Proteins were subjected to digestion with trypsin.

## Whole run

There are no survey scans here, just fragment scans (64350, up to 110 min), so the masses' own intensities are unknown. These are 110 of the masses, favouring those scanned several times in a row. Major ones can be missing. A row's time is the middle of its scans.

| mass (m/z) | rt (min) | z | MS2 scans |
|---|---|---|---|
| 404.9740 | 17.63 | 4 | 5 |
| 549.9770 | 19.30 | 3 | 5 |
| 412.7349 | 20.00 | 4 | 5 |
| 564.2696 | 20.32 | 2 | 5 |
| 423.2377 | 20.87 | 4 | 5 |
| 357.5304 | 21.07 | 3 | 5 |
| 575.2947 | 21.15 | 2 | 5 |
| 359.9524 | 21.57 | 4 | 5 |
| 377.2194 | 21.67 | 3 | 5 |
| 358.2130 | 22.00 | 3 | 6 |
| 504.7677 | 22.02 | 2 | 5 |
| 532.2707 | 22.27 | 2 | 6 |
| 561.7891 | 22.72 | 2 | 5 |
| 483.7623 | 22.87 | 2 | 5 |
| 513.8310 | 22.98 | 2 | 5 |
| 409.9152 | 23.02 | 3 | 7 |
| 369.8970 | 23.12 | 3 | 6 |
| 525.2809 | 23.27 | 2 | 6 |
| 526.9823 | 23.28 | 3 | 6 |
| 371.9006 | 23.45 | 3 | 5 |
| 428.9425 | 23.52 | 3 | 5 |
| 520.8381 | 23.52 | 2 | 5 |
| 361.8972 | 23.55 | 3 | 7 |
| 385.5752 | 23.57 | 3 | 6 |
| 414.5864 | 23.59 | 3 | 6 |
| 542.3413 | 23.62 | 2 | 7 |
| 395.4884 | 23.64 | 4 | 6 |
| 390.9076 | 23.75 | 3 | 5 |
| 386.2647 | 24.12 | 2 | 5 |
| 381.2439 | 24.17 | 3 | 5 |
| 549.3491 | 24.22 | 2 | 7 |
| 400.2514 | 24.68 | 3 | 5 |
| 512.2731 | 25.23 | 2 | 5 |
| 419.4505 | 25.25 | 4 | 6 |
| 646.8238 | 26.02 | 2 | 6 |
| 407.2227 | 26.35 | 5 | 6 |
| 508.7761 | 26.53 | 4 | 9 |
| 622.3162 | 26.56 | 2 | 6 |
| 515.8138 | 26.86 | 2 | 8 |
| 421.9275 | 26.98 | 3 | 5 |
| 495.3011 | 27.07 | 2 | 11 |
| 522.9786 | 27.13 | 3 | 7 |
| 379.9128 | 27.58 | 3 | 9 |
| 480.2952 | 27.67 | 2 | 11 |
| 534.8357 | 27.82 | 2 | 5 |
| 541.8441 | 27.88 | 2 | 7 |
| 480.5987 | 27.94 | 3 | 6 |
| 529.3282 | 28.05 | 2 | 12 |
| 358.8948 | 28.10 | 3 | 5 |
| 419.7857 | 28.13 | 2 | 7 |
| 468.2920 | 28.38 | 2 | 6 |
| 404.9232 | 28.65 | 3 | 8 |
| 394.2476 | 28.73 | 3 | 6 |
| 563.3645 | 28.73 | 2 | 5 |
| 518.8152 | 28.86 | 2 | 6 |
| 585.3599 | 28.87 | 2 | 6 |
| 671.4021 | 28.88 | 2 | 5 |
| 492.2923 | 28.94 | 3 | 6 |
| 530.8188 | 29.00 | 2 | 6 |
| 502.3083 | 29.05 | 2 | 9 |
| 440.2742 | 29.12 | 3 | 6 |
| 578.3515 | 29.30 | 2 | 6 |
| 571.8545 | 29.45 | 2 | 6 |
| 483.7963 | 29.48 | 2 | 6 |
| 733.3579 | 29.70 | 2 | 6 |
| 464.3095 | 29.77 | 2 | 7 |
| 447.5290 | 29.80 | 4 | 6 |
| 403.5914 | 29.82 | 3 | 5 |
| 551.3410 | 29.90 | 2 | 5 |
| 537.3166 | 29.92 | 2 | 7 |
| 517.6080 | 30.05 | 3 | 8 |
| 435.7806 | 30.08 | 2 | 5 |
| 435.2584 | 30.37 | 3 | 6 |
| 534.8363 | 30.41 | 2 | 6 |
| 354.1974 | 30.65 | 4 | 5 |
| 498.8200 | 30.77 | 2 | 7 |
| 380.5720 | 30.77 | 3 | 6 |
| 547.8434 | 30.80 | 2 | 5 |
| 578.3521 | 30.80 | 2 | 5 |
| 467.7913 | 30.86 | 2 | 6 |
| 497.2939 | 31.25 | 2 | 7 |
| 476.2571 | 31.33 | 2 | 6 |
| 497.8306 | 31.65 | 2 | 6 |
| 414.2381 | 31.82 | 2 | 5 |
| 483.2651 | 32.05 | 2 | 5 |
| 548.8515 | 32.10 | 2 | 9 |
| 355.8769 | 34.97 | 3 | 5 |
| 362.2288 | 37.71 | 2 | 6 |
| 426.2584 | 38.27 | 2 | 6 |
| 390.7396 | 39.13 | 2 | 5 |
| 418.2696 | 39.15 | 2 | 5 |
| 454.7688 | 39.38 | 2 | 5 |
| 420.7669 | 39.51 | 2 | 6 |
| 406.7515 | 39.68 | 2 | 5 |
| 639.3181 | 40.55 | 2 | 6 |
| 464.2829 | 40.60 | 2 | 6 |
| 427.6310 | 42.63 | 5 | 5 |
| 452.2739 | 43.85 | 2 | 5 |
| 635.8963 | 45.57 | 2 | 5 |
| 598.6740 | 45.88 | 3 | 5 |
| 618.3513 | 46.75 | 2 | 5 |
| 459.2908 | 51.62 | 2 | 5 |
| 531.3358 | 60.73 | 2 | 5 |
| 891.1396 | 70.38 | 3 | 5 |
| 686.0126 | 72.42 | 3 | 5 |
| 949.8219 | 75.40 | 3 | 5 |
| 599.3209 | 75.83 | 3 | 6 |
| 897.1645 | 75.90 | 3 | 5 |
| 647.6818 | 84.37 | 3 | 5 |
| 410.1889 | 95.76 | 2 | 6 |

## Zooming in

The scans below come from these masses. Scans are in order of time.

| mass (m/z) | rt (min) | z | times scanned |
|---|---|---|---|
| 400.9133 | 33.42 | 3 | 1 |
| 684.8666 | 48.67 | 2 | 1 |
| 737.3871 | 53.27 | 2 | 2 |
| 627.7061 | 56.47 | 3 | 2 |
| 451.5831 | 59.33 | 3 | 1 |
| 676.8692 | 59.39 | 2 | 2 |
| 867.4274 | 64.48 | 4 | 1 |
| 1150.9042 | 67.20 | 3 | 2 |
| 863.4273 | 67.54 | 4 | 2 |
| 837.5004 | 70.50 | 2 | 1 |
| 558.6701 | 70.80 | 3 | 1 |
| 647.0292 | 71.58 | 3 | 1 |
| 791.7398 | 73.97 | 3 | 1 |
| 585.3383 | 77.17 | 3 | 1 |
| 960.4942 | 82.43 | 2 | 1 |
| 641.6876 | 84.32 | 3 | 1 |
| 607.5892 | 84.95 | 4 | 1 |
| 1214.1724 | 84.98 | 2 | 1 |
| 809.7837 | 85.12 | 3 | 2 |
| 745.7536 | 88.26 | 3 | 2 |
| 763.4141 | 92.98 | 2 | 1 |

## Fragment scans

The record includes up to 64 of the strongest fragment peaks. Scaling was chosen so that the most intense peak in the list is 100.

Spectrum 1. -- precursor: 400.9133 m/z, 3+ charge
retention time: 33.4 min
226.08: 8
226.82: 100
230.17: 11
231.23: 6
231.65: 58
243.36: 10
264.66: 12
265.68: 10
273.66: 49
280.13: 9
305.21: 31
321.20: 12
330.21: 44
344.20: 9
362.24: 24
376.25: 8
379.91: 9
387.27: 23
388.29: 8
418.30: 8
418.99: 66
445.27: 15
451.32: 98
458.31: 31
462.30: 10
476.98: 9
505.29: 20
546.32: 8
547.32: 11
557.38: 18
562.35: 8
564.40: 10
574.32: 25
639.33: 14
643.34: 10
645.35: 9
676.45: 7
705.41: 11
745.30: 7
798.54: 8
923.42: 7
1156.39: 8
Call: no peptide assigned

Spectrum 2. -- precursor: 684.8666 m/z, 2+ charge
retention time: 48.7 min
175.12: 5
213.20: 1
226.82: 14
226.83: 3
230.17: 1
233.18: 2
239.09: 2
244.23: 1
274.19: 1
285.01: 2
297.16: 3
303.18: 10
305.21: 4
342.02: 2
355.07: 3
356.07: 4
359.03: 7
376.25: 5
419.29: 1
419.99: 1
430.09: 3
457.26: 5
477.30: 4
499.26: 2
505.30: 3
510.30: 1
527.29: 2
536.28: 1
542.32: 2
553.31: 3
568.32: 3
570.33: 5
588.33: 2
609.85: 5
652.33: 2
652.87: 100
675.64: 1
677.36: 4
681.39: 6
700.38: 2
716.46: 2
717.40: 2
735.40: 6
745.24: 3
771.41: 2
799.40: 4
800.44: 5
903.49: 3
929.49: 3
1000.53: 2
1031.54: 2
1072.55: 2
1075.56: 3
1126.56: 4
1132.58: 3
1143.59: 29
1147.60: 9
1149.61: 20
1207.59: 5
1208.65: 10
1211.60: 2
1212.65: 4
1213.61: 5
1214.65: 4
Call: (tmtpro)-AEM(ox)FPAQVR
Match confidence: good
What each peak is: y1 +R at 175.12, y2 +V at 274.19, y5 +PAQ at 570.33, y6 +F at 717.40, b1 +(tmtpro)-A at 376.25, b2 +E at 505.30, b3 +M(ox) at 652.33, b4 +F at 799.40, y5-NH3 at 553.31, y6-NH3 at 700.38, y7-CH4SO at 800.44, y8-CH4SO at 929.49, b3-CH4SO at 588.33, b4-CH4SO at 735.40, b6-CH4SO at 903.49, b7-CH4SO at 1031.54, a2 at 477.30, a4 at 771.41, p-CH4SO++ at 652.87, whole tag at 305.21

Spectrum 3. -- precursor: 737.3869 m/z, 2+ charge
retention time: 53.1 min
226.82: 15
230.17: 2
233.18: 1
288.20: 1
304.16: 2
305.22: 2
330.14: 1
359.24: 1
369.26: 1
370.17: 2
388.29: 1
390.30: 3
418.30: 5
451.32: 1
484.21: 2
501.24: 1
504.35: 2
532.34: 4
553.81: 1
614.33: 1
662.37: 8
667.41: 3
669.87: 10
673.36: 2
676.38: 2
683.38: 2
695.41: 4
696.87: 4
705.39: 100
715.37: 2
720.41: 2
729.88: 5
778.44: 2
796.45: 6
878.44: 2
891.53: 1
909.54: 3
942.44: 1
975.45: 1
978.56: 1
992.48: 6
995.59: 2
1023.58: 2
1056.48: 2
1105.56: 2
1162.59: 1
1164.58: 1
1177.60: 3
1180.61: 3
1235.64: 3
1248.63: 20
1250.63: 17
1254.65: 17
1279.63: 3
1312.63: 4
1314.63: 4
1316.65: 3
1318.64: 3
Call: (tmtpro)-LNYTINM(ox)ER
Match confidence: good
What each peak is: y2 +ER at 304.16, y7 at 942.44, y8 +N at 1056.48, b1 +(tmtpro)-L at 418.30, b2 +N at 532.34, b3 +Y at 695.41, b4 +T at 796.45, b5 +I at 909.54, b6 +N at 1023.58, y4-CH4SO at 501.24, y5-CH4SO at 614.33, y6-CH4SO at 715.37, y7-CH4SO at 878.44, y8-CH4SO at 992.48, b4-H2O at 778.44, b5-H2O at 891.53, a1 at 390.30, a2 at 504.35, a3 at 667.41, a6 at 995.59, p-CH4SO++ at 705.39, whole tag at 305.22

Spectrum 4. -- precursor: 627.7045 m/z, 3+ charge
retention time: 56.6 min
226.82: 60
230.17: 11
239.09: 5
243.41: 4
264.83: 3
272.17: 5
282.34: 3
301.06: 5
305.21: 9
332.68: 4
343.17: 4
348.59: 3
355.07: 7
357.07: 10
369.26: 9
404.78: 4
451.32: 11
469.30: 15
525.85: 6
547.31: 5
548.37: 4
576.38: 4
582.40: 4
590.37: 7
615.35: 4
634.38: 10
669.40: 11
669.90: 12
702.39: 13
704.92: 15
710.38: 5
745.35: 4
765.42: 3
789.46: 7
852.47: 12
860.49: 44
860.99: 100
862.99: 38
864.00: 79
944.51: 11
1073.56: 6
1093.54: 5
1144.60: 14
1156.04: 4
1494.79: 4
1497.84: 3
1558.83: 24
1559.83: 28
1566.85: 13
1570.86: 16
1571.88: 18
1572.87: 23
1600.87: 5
Call: (tmtpro)-K(tmtpro)AELESAALNAR
Match confidence: firm
What each peak is: y6 at 615.35, y7 +S at 702.39, y9 +LE at 944.51, y10 +E at 1073.56, y11 +A at 1144.60, b1++ +(tmtpro)-K(tmtpro) at 369.26, b2++ +A at 404.78, b3++ +E at 469.30, b4++ +L at 525.85, b5++ +E at 590.37, b7++ +SA at 669.40, b8++ +A at 704.92, y3-NH3 at 343.17, whole tag at 305.21, b7++ isotope at 669.90

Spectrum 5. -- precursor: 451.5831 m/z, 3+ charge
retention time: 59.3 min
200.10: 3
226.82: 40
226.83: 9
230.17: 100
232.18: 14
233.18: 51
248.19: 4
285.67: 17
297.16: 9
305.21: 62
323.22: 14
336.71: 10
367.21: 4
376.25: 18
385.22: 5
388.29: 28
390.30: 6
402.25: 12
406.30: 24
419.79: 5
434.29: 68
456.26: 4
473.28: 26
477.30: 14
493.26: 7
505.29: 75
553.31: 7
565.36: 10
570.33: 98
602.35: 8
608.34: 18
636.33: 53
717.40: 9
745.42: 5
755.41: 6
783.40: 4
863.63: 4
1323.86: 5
Against scan 2, this peptide measures about 15.99 Da lighter. Recurring here: that scan's b1, b2, y5 and y6. Moved by the same mass: scan 2's b3 to 636.33, b4 to 783.40.
Call: (tmtpro)-AEMFPAQVR
Match confidence: firm
What each peak is: y3 +QVR at 402.25, y4 +A at 473.28, y5 +P at 570.33, y5++ at 285.67, y6 +F at 717.40, b1 +(tmtpro)-A at 376.25, b2 +E at 505.29, b3 +M at 636.33, b4 +F at 783.40, y3-NH3 at 385.22, y4-NH3 at 456.26, y5-NH3 at 553.31, a2 at 477.30, a3 at 608.34, a4 at 755.41, internal AQ at 200.10, internal PAQ at 297.16, whole tag at 305.21

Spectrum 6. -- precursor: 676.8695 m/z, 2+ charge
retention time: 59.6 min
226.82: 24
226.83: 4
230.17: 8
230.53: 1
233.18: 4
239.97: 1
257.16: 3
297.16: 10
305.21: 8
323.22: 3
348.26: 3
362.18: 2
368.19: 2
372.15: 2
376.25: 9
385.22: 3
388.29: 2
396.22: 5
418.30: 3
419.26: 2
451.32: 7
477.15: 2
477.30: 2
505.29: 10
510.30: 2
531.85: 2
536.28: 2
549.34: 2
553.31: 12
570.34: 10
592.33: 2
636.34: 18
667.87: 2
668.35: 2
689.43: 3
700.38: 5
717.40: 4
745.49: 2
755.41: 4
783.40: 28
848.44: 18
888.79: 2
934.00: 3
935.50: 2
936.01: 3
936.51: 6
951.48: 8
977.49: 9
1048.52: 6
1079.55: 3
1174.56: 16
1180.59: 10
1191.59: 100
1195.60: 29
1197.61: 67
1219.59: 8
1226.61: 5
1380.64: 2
Same neutral mass as scan 5, in a different charge state and at about the same time. Recurring here: that scan's b1, b2, b3, b4, y5 and y6.
Call: (tmtpro)-AEMFPAQVR
Match confidence: firm
What each peak is: y5 at 570.34, y6 +F at 717.40, y7 +M at 848.44, y8 +E at 977.49, b1 +(tmtpro)-A at 376.25, b2 +E at 505.29, b3 +M at 636.34, b4 +F at 783.40, b7 +PAQ at 1079.55, y2-NH3 at 257.16, y3-NH3 at 385.22, y5-NH3 at 553.31, y6-NH3 at 700.38, a1 at 348.26, a2 at 477.30, a4 at 755.41, p-H2O++ at 667.87, p-NH3++ at 668.35, internal PAQ at 297.16, internal PAQV at 396.22, whole tag at 305.21

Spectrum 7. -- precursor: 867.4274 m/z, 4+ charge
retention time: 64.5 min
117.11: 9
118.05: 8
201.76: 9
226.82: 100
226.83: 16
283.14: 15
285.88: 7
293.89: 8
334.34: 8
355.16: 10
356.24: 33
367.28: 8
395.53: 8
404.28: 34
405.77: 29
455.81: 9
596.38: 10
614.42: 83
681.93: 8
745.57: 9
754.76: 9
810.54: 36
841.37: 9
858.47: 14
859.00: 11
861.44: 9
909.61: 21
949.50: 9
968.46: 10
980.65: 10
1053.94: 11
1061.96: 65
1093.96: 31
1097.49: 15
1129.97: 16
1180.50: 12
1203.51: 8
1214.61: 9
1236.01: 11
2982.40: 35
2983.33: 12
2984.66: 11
Call: (tmtpro)-VPLPVVAQTAPEQQEENNADNRDNGGM(ox)PR
Match confidence: tentative
What each peak is: y19++ at 1093.96, b1 +(tmtpro)-V at 404.28, b3 +PL at 614.42, b5 +PV at 810.54, b6 +V at 909.61, b7 +A at 980.65, y9-CH4SO at 968.46, y19-CH4SO++ at 1061.96

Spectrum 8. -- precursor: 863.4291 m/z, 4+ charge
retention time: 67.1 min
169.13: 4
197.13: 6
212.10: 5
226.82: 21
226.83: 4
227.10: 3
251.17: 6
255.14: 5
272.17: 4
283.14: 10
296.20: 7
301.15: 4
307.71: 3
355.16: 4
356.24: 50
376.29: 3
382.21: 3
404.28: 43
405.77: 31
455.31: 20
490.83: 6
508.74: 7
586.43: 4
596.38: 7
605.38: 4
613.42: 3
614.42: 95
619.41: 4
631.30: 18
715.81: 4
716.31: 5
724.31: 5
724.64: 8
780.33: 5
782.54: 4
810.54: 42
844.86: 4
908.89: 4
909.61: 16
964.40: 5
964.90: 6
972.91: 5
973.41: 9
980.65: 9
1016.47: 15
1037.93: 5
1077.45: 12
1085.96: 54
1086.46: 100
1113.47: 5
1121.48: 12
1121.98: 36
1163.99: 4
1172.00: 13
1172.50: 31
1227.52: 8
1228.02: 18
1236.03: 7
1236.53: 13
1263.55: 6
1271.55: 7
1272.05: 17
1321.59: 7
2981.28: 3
Call: (tmtpro)-VPLPVVAQTAPEQQEENNADNRDNGGMPR
Match confidence: firm
What each peak is: y2 +PR at 272.17, y6 at 631.30, y9 +NRD at 1016.47, y9++ at 508.74, y13++ at 715.81, y14++ +E at 780.33, y15++ +E at 844.86, y16++ +Q at 908.89, y17++ +Q at 972.91, y19++ +PE at 1085.96, y19+++ at 724.31, y20++ +A at 1121.48, y21++ +T at 1172.00, y22++ +Q at 1236.03, y23++ +A at 1271.55, b1 +(tmtpro)-V at 404.28, b3 +PL at 614.42, b5 +PV at 810.54, b6 +V at 909.61, b7 +A at 980.65, y2-NH3 at 255.14, y17-NH3++ at 964.40, y19-NH3++ at 1077.45, y22-NH3++ at 1227.52, a1 at 376.29, a3 at 586.43, a5 at 782.54, internal PV-CO at 169.13, internal PV at 197.13, internal PE at 227.10, internal AQT-H2O at 283.14, internal PVV at 296.20, internal AQT at 301.15, internal PEQ at 355.16, y13++ isotope at 716.31, y19+++ isotope at 724.64, y17-NH3++ isotope at 964.90, y17++ isotope at 973.41, y19++ isotope at 1086.46, y21++ isotope at 1172.50, y22-NH3++ isotope at 1228.02, y22++ isotope at 1236.53, y23++ isotope at 1272.05

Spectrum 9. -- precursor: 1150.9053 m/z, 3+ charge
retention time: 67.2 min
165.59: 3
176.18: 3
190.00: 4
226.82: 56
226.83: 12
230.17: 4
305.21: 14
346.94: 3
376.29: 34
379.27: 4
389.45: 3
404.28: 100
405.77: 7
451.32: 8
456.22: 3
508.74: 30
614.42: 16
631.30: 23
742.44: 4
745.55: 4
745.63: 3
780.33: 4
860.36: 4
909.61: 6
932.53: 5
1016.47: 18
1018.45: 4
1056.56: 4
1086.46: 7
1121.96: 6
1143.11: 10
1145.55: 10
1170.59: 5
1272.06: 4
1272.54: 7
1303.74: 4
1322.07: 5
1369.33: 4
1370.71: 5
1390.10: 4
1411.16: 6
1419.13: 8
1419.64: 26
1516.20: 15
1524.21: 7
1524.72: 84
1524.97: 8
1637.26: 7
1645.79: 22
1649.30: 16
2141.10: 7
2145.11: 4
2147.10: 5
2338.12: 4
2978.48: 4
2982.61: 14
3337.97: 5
Same neutral mass as scan 8, at another charge and at about the same time. Shared peaks include scan 8's b1, b3, b6, y6, y9, y9++ and y14++.
Call: (tmtpro)-VPLPVVAQTAPEQQEENNADNRDNGGMPR
Match confidence: tentative
What each peak is: y6 at 631.30, y9 +NRD at 1016.47, y9++ at 508.74, y14++ at 780.33, y26++ at 1419.13, y28++ +PL at 1524.21, b1 +(tmtpro)-V at 404.28, b3 +PL at 614.42, b6 +PVV at 909.61, a1 at 376.29, whole tag at 305.21, y26++ isotope at 1419.64

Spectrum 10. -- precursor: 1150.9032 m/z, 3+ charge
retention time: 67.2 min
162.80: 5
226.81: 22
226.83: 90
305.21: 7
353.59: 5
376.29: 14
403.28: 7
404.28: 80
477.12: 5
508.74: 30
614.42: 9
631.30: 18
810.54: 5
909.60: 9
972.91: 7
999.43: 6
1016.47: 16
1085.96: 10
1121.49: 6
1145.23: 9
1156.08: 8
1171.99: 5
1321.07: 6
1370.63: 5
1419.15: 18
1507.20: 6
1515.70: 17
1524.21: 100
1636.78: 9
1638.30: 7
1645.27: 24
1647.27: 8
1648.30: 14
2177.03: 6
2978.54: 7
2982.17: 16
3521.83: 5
The same neutral mass as scan 8, at another charge and at about the same time. Recurring here: scan 8's b6, y6, y9, y9++, y17++, y19++, y20++ and y21++.
Call: (tmtpro)-VPLPVVAQTAPEQQEENNADNRDNGGMPR
Match confidence: good
What each peak is: y6 at 631.30, y9 +NRD at 1016.47, y9++ at 508.74, y17++ at 972.91, y19++ +PE at 1085.96, y20++ +A at 1121.49, y21++ +T at 1171.99, y24++ +VAQ at 1321.07, y25++ +V at 1370.63, y26++ +P at 1419.15, y28++ +PL at 1524.21, b1 +(tmtpro)-V at 404.28, b3 +PL at 614.42, b5 +PV at 810.54, b6 +V at 909.60, y9-NH3 at 999.43, y28-NH3++ at 1515.70, a1 at 376.29, p-NH3+++ at 1145.23, whole tag at 305.21

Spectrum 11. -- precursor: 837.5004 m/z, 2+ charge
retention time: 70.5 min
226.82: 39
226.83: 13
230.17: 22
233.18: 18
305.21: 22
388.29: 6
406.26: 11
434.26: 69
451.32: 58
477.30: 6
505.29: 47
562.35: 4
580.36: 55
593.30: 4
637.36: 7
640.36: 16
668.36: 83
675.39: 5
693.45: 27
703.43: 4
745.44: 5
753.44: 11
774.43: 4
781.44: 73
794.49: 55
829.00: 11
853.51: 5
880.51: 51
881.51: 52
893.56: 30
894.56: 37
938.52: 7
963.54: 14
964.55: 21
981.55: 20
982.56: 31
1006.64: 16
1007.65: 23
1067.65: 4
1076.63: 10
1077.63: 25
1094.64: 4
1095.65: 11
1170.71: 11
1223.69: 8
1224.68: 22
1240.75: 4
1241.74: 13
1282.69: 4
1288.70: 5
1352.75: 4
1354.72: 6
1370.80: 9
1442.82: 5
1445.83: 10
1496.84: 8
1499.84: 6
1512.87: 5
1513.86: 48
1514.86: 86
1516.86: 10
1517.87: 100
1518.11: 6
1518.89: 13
Call: (tmtpro)-EAYIVTIEK(tmtpro)
Match confidence: firm
What each peak is: y1 +K(tmtpro) at 451.32, y2 +E at 580.36, y3 +I at 693.45, y4 +T at 794.49, y5 +V at 893.56, y6 +I at 1006.64, y8 +AY at 1240.75, b1 +(tmtpro)-E at 434.26, b2 +A at 505.29, b3 +Y at 668.36, b4 +I at 781.44, b5 +V at 880.51, b6 +T at 981.55, b7 +I at 1094.64, b8 +E at 1223.69, y2-H2O at 562.35, b6-H2O at 963.54, b7-H2O at 1076.63, a1 at 406.26, a2 at 477.30, a3 at 640.36, a4 at 753.44, whole tag at 305.21, b5 isotope at 881.51

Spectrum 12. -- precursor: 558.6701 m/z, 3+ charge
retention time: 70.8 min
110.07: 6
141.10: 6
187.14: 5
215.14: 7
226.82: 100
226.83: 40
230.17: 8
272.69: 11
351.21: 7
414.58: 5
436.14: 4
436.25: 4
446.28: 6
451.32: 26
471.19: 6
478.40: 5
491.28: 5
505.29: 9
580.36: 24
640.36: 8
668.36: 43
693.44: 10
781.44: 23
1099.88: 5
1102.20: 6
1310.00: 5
Same neutral mass as scan 11, at another charge and at about the same time. Recurring here: scan 11's b2, b3, b4, y1, y2 and y3.
Call: (tmtpro)-EAYIVTIEK(tmtpro)
Match confidence: firm
What each peak is: y1 +K(tmtpro) at 451.32, y2 +E at 580.36, y3 +I at 693.44, b2 +(tmtpro)-EA at 505.29, b3 +Y at 668.36, b4 +I at 781.44, a3 at 640.36

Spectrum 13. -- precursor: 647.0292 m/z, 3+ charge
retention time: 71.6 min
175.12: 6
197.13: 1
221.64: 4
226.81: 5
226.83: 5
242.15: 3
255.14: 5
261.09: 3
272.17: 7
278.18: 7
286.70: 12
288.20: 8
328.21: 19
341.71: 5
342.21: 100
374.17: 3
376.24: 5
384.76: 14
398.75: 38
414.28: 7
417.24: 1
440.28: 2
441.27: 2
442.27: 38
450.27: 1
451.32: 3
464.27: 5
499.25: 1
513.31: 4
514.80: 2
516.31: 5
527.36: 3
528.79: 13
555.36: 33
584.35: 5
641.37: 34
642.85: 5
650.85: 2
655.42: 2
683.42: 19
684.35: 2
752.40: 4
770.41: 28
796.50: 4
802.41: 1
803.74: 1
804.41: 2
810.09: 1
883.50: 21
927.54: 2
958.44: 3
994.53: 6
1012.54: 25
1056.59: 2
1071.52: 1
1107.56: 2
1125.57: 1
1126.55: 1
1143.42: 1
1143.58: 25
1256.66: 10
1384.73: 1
Call: (tmtpro)-HLQIMELEGAQLPR
Match confidence: firm
What each peak is: y1 +R at 175.12, y2 +P at 272.17, y4 +QL at 513.31, y5 +A at 584.35, y6 +G at 641.37, y7 +E at 770.41, y8 +L at 883.50, y9 +E at 1012.54, y10 +M at 1143.58, y11 +I at 1256.66, y12 +Q at 1384.73, b1 +(tmtpro)-H at 442.27, b1++ at 221.64, b2 +L at 555.36, b2++ at 278.18, b3 +Q at 683.42, b3++ at 342.21, b4 +I at 796.50, b4++ at 398.75, b5 +M at 927.54, b5++ at 464.27, b6 +E at 1056.59, b6++ at 528.79, y2-NH3 at 255.14, y7-H2O at 752.40, y9-H2O at 994.53, y10-H2O at 1125.57, y10-NH3 at 1126.55, y12-NH3++ at 684.35, a1 at 414.28, a2 at 527.36, a3 at 655.42, internal LQ at 242.15, internal ME at 261.09, internal IME at 374.17

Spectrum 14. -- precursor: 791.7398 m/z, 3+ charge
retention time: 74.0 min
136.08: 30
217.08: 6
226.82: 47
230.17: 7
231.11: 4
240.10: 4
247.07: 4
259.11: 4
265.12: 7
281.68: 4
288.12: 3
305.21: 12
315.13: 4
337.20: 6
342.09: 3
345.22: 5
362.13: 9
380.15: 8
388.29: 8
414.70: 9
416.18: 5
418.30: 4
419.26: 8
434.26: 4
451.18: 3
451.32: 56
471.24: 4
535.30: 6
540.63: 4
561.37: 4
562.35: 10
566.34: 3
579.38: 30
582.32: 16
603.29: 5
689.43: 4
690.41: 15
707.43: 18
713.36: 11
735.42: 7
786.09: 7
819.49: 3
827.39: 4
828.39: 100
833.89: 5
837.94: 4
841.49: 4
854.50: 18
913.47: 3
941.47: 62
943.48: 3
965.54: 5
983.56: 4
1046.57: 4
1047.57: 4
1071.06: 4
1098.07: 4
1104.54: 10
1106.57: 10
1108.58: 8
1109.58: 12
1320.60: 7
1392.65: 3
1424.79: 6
Call: (tmtpro)-NYMDIYTDAQFQQK(tmtpro)
Match confidence: firm
What each peak is: y1 +K(tmtpro) at 451.32, y2 +Q at 579.38, y3 +Q at 707.43, y4 +F at 854.50, b1 +(tmtpro)-N at 419.26, b2 +Y at 582.32, b3 +M at 713.36, b4 +D at 828.39, b5 +I at 941.47, b6 +Y at 1104.54, b8 +TD at 1320.60, y2-H2O at 561.37, y2-NH3 at 562.35, y2-NH3++ at 281.68, y3-H2O at 689.43, y3-NH3 at 690.41, y5-NH3 at 965.54, a5 at 913.47, internal TD at 217.08, internal MD at 247.07, internal YT at 265.12, internal TDA at 288.12, internal DAQ at 315.13, internal YTD-H2O at 362.13, internal YTD at 380.15, internal TDAQ at 416.18, internal YTDA at 451.18, imm Y at 136.08, whole tag at 305.21

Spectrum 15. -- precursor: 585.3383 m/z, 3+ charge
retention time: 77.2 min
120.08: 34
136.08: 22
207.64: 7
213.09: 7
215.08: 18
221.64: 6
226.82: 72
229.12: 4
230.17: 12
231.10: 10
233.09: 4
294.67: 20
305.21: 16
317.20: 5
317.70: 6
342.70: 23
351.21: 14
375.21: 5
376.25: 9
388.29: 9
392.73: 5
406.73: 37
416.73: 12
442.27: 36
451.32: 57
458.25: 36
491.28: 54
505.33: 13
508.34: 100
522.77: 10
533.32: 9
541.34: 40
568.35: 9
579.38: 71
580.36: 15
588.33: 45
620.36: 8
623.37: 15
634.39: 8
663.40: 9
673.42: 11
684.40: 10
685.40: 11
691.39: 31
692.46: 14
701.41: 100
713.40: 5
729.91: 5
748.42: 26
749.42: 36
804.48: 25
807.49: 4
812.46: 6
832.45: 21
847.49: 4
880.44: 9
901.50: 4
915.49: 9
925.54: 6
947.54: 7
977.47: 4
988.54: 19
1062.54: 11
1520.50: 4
Call: (tmtpro)-ADPLMTELAGK(tmtpro)
Match confidence: firm
What each peak is: y1 +K(tmtpro) at 451.32, y2 +G at 508.34, y3 +A at 579.38, y4 +L at 692.46, b1 +(tmtpro)-A at 376.25, b2 +D at 491.28, b3 +P at 588.33, b4 +L at 701.41, b5 +M at 832.45, b7 +TE at 1062.54, y5-NH3 at 804.48, y9-H2O++ at 623.37, b6-H2O at 915.49, a4 at 673.42, internal DP at 213.09, internal MT-H2O at 215.08, internal TE at 231.10, internal MT at 233.09, whole tag at 305.21

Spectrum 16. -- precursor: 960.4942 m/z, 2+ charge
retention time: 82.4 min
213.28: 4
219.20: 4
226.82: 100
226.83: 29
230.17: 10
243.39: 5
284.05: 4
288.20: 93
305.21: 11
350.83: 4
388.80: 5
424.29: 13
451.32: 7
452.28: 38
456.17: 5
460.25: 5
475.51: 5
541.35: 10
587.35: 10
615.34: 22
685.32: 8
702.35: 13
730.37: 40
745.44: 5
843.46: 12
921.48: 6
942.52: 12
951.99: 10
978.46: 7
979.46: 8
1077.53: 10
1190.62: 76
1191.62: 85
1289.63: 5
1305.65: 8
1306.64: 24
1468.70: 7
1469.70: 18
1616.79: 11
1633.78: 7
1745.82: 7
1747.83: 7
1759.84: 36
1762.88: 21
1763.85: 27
Call: (tmtpro)-FYN(deam)LVFENQGDLR
Match confidence: firm
What each peak is: y2 +LR at 288.20, y4 +GD at 460.25, y6 +NQ at 702.35, y8 +FE at 978.46, y9 +V at 1077.53, y10 +L at 1190.62, y11 +N(deam) at 1305.65, y12 +Y at 1468.70, b1 +(tmtpro)-F at 452.28, b2 +Y at 615.34, b3 +N(deam) at 730.37, b4 +L at 843.46, b5 +V at 942.52, y6-NH3 at 685.32, a1 at 424.29, a2 at 587.35, whole tag at 305.21, y8 isotope at 979.46, y10 isotope at 1191.62

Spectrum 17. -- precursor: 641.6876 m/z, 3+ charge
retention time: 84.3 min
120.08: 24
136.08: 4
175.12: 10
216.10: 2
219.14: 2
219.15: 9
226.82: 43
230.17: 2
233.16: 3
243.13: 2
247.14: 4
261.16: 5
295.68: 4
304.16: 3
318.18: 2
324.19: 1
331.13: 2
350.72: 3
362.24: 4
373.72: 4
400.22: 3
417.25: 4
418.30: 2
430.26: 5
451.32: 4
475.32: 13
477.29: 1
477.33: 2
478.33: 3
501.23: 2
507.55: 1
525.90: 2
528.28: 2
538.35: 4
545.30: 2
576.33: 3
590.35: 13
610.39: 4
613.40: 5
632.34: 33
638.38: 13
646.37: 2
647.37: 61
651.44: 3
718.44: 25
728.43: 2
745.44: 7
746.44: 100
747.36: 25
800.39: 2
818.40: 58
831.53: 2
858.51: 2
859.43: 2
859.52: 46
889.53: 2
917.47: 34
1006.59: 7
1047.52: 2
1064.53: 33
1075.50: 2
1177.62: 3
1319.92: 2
Call: (tmtpro)-GLDGVIFVADSQIER
Match confidence: firm
What each peak is: y1 +R at 175.12, y2 +E at 304.16, y3 +I at 417.25, y4 +Q at 545.30, y5 +S at 632.34, y6 +D at 747.36, y7 +A at 818.40, y8 +V at 917.47, y9 +F at 1064.53, y10 +I at 1177.62, b1 +(tmtpro)-G at 362.24, b2 +L at 475.32, b3 +D at 590.35, b4 +G at 647.37, b5 +V at 746.44, b6 +I at 859.52, b7 +F at 1006.59, y3-NH3 at 400.22, y4-NH3 at 528.28, y7-H2O at 800.39, b5-H2O at 728.43, a5 at 718.44, a6 at 831.53, internal SQ at 216.10, internal FV-CO at 219.15, internal IF-CO at 233.16, internal IE at 243.13, internal FV at 247.14, internal IF at 261.16, internal FVA at 318.18, internal DSQ at 331.13, imm F at 120.08

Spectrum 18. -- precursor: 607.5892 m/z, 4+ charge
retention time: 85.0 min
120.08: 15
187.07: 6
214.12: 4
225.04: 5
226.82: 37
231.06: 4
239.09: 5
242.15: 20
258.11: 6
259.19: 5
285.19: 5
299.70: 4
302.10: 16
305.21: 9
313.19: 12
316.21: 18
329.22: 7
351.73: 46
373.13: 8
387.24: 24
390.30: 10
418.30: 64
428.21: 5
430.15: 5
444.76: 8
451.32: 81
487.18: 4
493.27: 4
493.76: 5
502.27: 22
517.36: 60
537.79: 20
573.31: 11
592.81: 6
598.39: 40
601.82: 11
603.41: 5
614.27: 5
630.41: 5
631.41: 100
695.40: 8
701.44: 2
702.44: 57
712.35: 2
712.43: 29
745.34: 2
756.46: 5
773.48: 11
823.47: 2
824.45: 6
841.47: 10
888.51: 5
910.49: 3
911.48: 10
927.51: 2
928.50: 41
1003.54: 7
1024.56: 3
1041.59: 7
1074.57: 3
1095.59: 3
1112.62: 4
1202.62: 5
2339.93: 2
Call: (tmtpro)-IVNAADDAAGLAISENFK(tmtpro)
Match confidence: firm
What each peak is: y1 +K(tmtpro) at 451.32, y2 +F at 598.39, y2++ at 299.70, y3 +N at 712.43, y4 +E at 841.47, y5 +S at 928.50, y6 +I at 1041.59, y7 +A at 1112.62, b1 +(tmtpro)-I at 418.30, b2 +V at 517.36, b3 +N at 631.41, b4 +A at 702.44, b5 +A at 773.48, b6 +D at 888.51, b7 +D at 1003.54, b8 +A at 1074.57, b10 +AG at 1202.62, y3-NH3 at 695.40, y4-H2O at 823.47, y4-NH3 at 824.45, y5-H2O at 910.49, y5-NH3 at 911.48, y6-NH3 at 1024.56, y7-NH3 at 1095.59, b5-NH3 at 756.46, a1 at 390.30, a3 at 603.41, internal AD at 187.07, internal VN at 214.12, internal DD at 231.06, internal AGL at 242.15, internal AAD at 258.11, internal ADD at 302.10, internal AAGL at 313.19, internal AADD at 373.13, imm F at 120.08, whole tag at 305.21

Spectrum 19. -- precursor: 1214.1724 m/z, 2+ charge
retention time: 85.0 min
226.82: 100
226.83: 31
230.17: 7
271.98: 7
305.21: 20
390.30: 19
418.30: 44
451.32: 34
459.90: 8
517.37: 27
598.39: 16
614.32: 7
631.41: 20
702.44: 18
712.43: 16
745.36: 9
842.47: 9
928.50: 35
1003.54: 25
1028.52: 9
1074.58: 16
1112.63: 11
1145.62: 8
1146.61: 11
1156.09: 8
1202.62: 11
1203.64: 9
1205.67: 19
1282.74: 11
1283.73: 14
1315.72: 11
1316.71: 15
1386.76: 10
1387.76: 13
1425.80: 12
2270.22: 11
Same neutral mass as scan 18, in a different charge state and at about the same time. The peaks in common include that scan's b7, b8, b10, y1, y2, y3, y5 and y7.
Call: (tmtpro)-IVNAADDAAGLAISENFK(tmtpro)
Match confidence: firm
What each peak is: y1 +K(tmtpro) at 451.32, y2 +F at 598.39, y3 +N at 712.43, y5 +SE at 928.50, y7 +AI at 1112.63, y9 +GL at 1282.74, b1 +(tmtpro)-I at 418.30, b2 +V at 517.37, b3 +N at 631.41, b4 +A at 702.44, b7 +ADD at 1003.54, b8 +A at 1074.58, b10 +AG at 1202.62, b11 +L at 1315.72, b12 +A at 1386.76, a1 at 390.30, p-NH3++ at 1205.67, whole tag at 305.21, b11 isotope at 1316.71, b12 isotope at 1387.76

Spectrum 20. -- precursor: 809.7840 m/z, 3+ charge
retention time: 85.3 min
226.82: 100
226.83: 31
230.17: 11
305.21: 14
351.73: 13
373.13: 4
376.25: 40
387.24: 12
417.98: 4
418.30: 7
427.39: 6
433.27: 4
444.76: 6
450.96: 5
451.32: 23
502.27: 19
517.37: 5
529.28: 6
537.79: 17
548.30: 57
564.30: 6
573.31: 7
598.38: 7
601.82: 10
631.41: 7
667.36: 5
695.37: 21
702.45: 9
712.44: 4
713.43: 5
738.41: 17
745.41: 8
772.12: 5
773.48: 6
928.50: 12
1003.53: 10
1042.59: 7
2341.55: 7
The same neutral mass as scan 19, at another charge and at about the same time. The peaks in common include that scan's b2, b3, b4, b7, y1, y2, y3 and y5.
Call: (tmtpro)-IVNAADDAAGLAISENFK(tmtpro)
Match confidence: firm
What each peak is: y1 +K(tmtpro) at 451.32, y2 +F at 598.38, y3 +N at 712.44, y5 +SE at 928.50, b1 +(tmtpro)-I at 418.30, b2 +V at 517.37, b3 +N at 631.41, b4 +A at 702.45, b5 +A at 773.48, b7 +DD at 1003.53, y7-NH3++ at 548.30, internal AADD at 373.13, whole tag at 305.21

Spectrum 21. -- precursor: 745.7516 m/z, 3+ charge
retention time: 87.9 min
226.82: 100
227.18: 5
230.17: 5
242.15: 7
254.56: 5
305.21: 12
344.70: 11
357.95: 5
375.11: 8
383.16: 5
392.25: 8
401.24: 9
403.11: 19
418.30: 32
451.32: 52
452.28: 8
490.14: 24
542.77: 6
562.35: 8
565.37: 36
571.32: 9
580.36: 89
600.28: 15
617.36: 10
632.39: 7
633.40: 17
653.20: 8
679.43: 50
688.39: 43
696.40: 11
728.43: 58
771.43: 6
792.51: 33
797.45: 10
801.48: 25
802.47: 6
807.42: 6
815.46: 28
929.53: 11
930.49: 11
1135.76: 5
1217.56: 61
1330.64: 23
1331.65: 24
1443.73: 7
Call: (tmtpro)-IFYSN(deam)GDDLLLVEK(tmtpro)
Match confidence: firm
What each peak is: y1 +K(tmtpro) at 451.32, y2 +E at 580.36, y3 +V at 679.43, y4 +L at 792.51, b1 +(tmtpro)-I at 418.30, b2 +F at 565.37, b3 +Y at 728.43, b4 +S at 815.46, b5 +N(deam) at 930.49, b8 +GDD at 1217.56, b9 +L at 1330.64, b10 +L at 1443.73, y2-H2O at 562.35, b4-H2O at 797.45, internal LL at 227.18, internal SN(deam)GD at 375.11, internal N(deam)GDD at 403.11, whole tag at 305.21, b9 isotope at 1331.65

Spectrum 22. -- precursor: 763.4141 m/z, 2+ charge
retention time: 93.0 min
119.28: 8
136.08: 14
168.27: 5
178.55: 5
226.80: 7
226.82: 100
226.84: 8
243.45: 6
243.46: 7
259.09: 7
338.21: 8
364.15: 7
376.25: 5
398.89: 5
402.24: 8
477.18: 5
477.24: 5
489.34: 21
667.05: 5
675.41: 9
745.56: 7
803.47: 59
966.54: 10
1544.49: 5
Call: (tmtpro)-ALWQYAEEIV
Match confidence: firm
What each peak is: b1 +(tmtpro)-A at 376.25, b2 +L at 489.34, b3 +W at 675.41, b4 +Q at 803.47, b5 +Y at 966.54, internal YAE at 364.15, imm Y at 136.08

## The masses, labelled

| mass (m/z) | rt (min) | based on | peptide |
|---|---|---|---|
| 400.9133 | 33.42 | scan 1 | unknown |
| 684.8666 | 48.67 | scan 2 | (tmtpro)-AEM(ox)FPAQVR |
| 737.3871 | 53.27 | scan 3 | (tmtpro)-LNYTINM(ox)ER |
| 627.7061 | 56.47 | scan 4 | (tmtpro)-K(tmtpro)AELESAALNAR |
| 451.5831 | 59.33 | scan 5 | (tmtpro)-AEMFPAQVR |
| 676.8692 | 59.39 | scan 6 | (tmtpro)-AEMFPAQVR |
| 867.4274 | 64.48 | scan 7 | (tmtpro)-VPLPVVAQTAPEQQEENNADNRDNGGM(ox)PR (uncertain) |
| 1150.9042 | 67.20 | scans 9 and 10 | (tmtpro)-VPLPVVAQTAPEQQEENNADNRDNGGMPR |
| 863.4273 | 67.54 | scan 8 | (tmtpro)-VPLPVVAQTAPEQQEENNADNRDNGGMPR |
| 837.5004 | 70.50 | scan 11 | (tmtpro)-EAYIVTIEK(tmtpro) |
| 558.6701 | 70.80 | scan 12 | (tmtpro)-EAYIVTIEK(tmtpro) |
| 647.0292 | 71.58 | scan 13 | (tmtpro)-HLQIMELEGAQLPR |
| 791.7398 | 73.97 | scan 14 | (tmtpro)-NYMDIYTDAQFQQK(tmtpro) |
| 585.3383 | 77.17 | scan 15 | (tmtpro)-ADPLMTELAGK(tmtpro) |
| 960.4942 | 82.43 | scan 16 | (tmtpro)-FYN(deam)LVFENQGDLR |
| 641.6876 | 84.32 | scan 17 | (tmtpro)-GLDGVIFVADSQIER |
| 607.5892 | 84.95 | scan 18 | (tmtpro)-IVNAADDAAGLAISENFK(tmtpro) |
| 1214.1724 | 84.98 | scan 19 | (tmtpro)-IVNAADDAAGLAISENFK(tmtpro) |
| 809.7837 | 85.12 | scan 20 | (tmtpro)-IVNAADDAAGLAISENFK(tmtpro) |
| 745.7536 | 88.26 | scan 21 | (tmtpro)-IFYSN(deam)GDDLLLVEK(tmtpro) |
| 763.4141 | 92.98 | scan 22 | (tmtpro)-ALWQYAEEIV |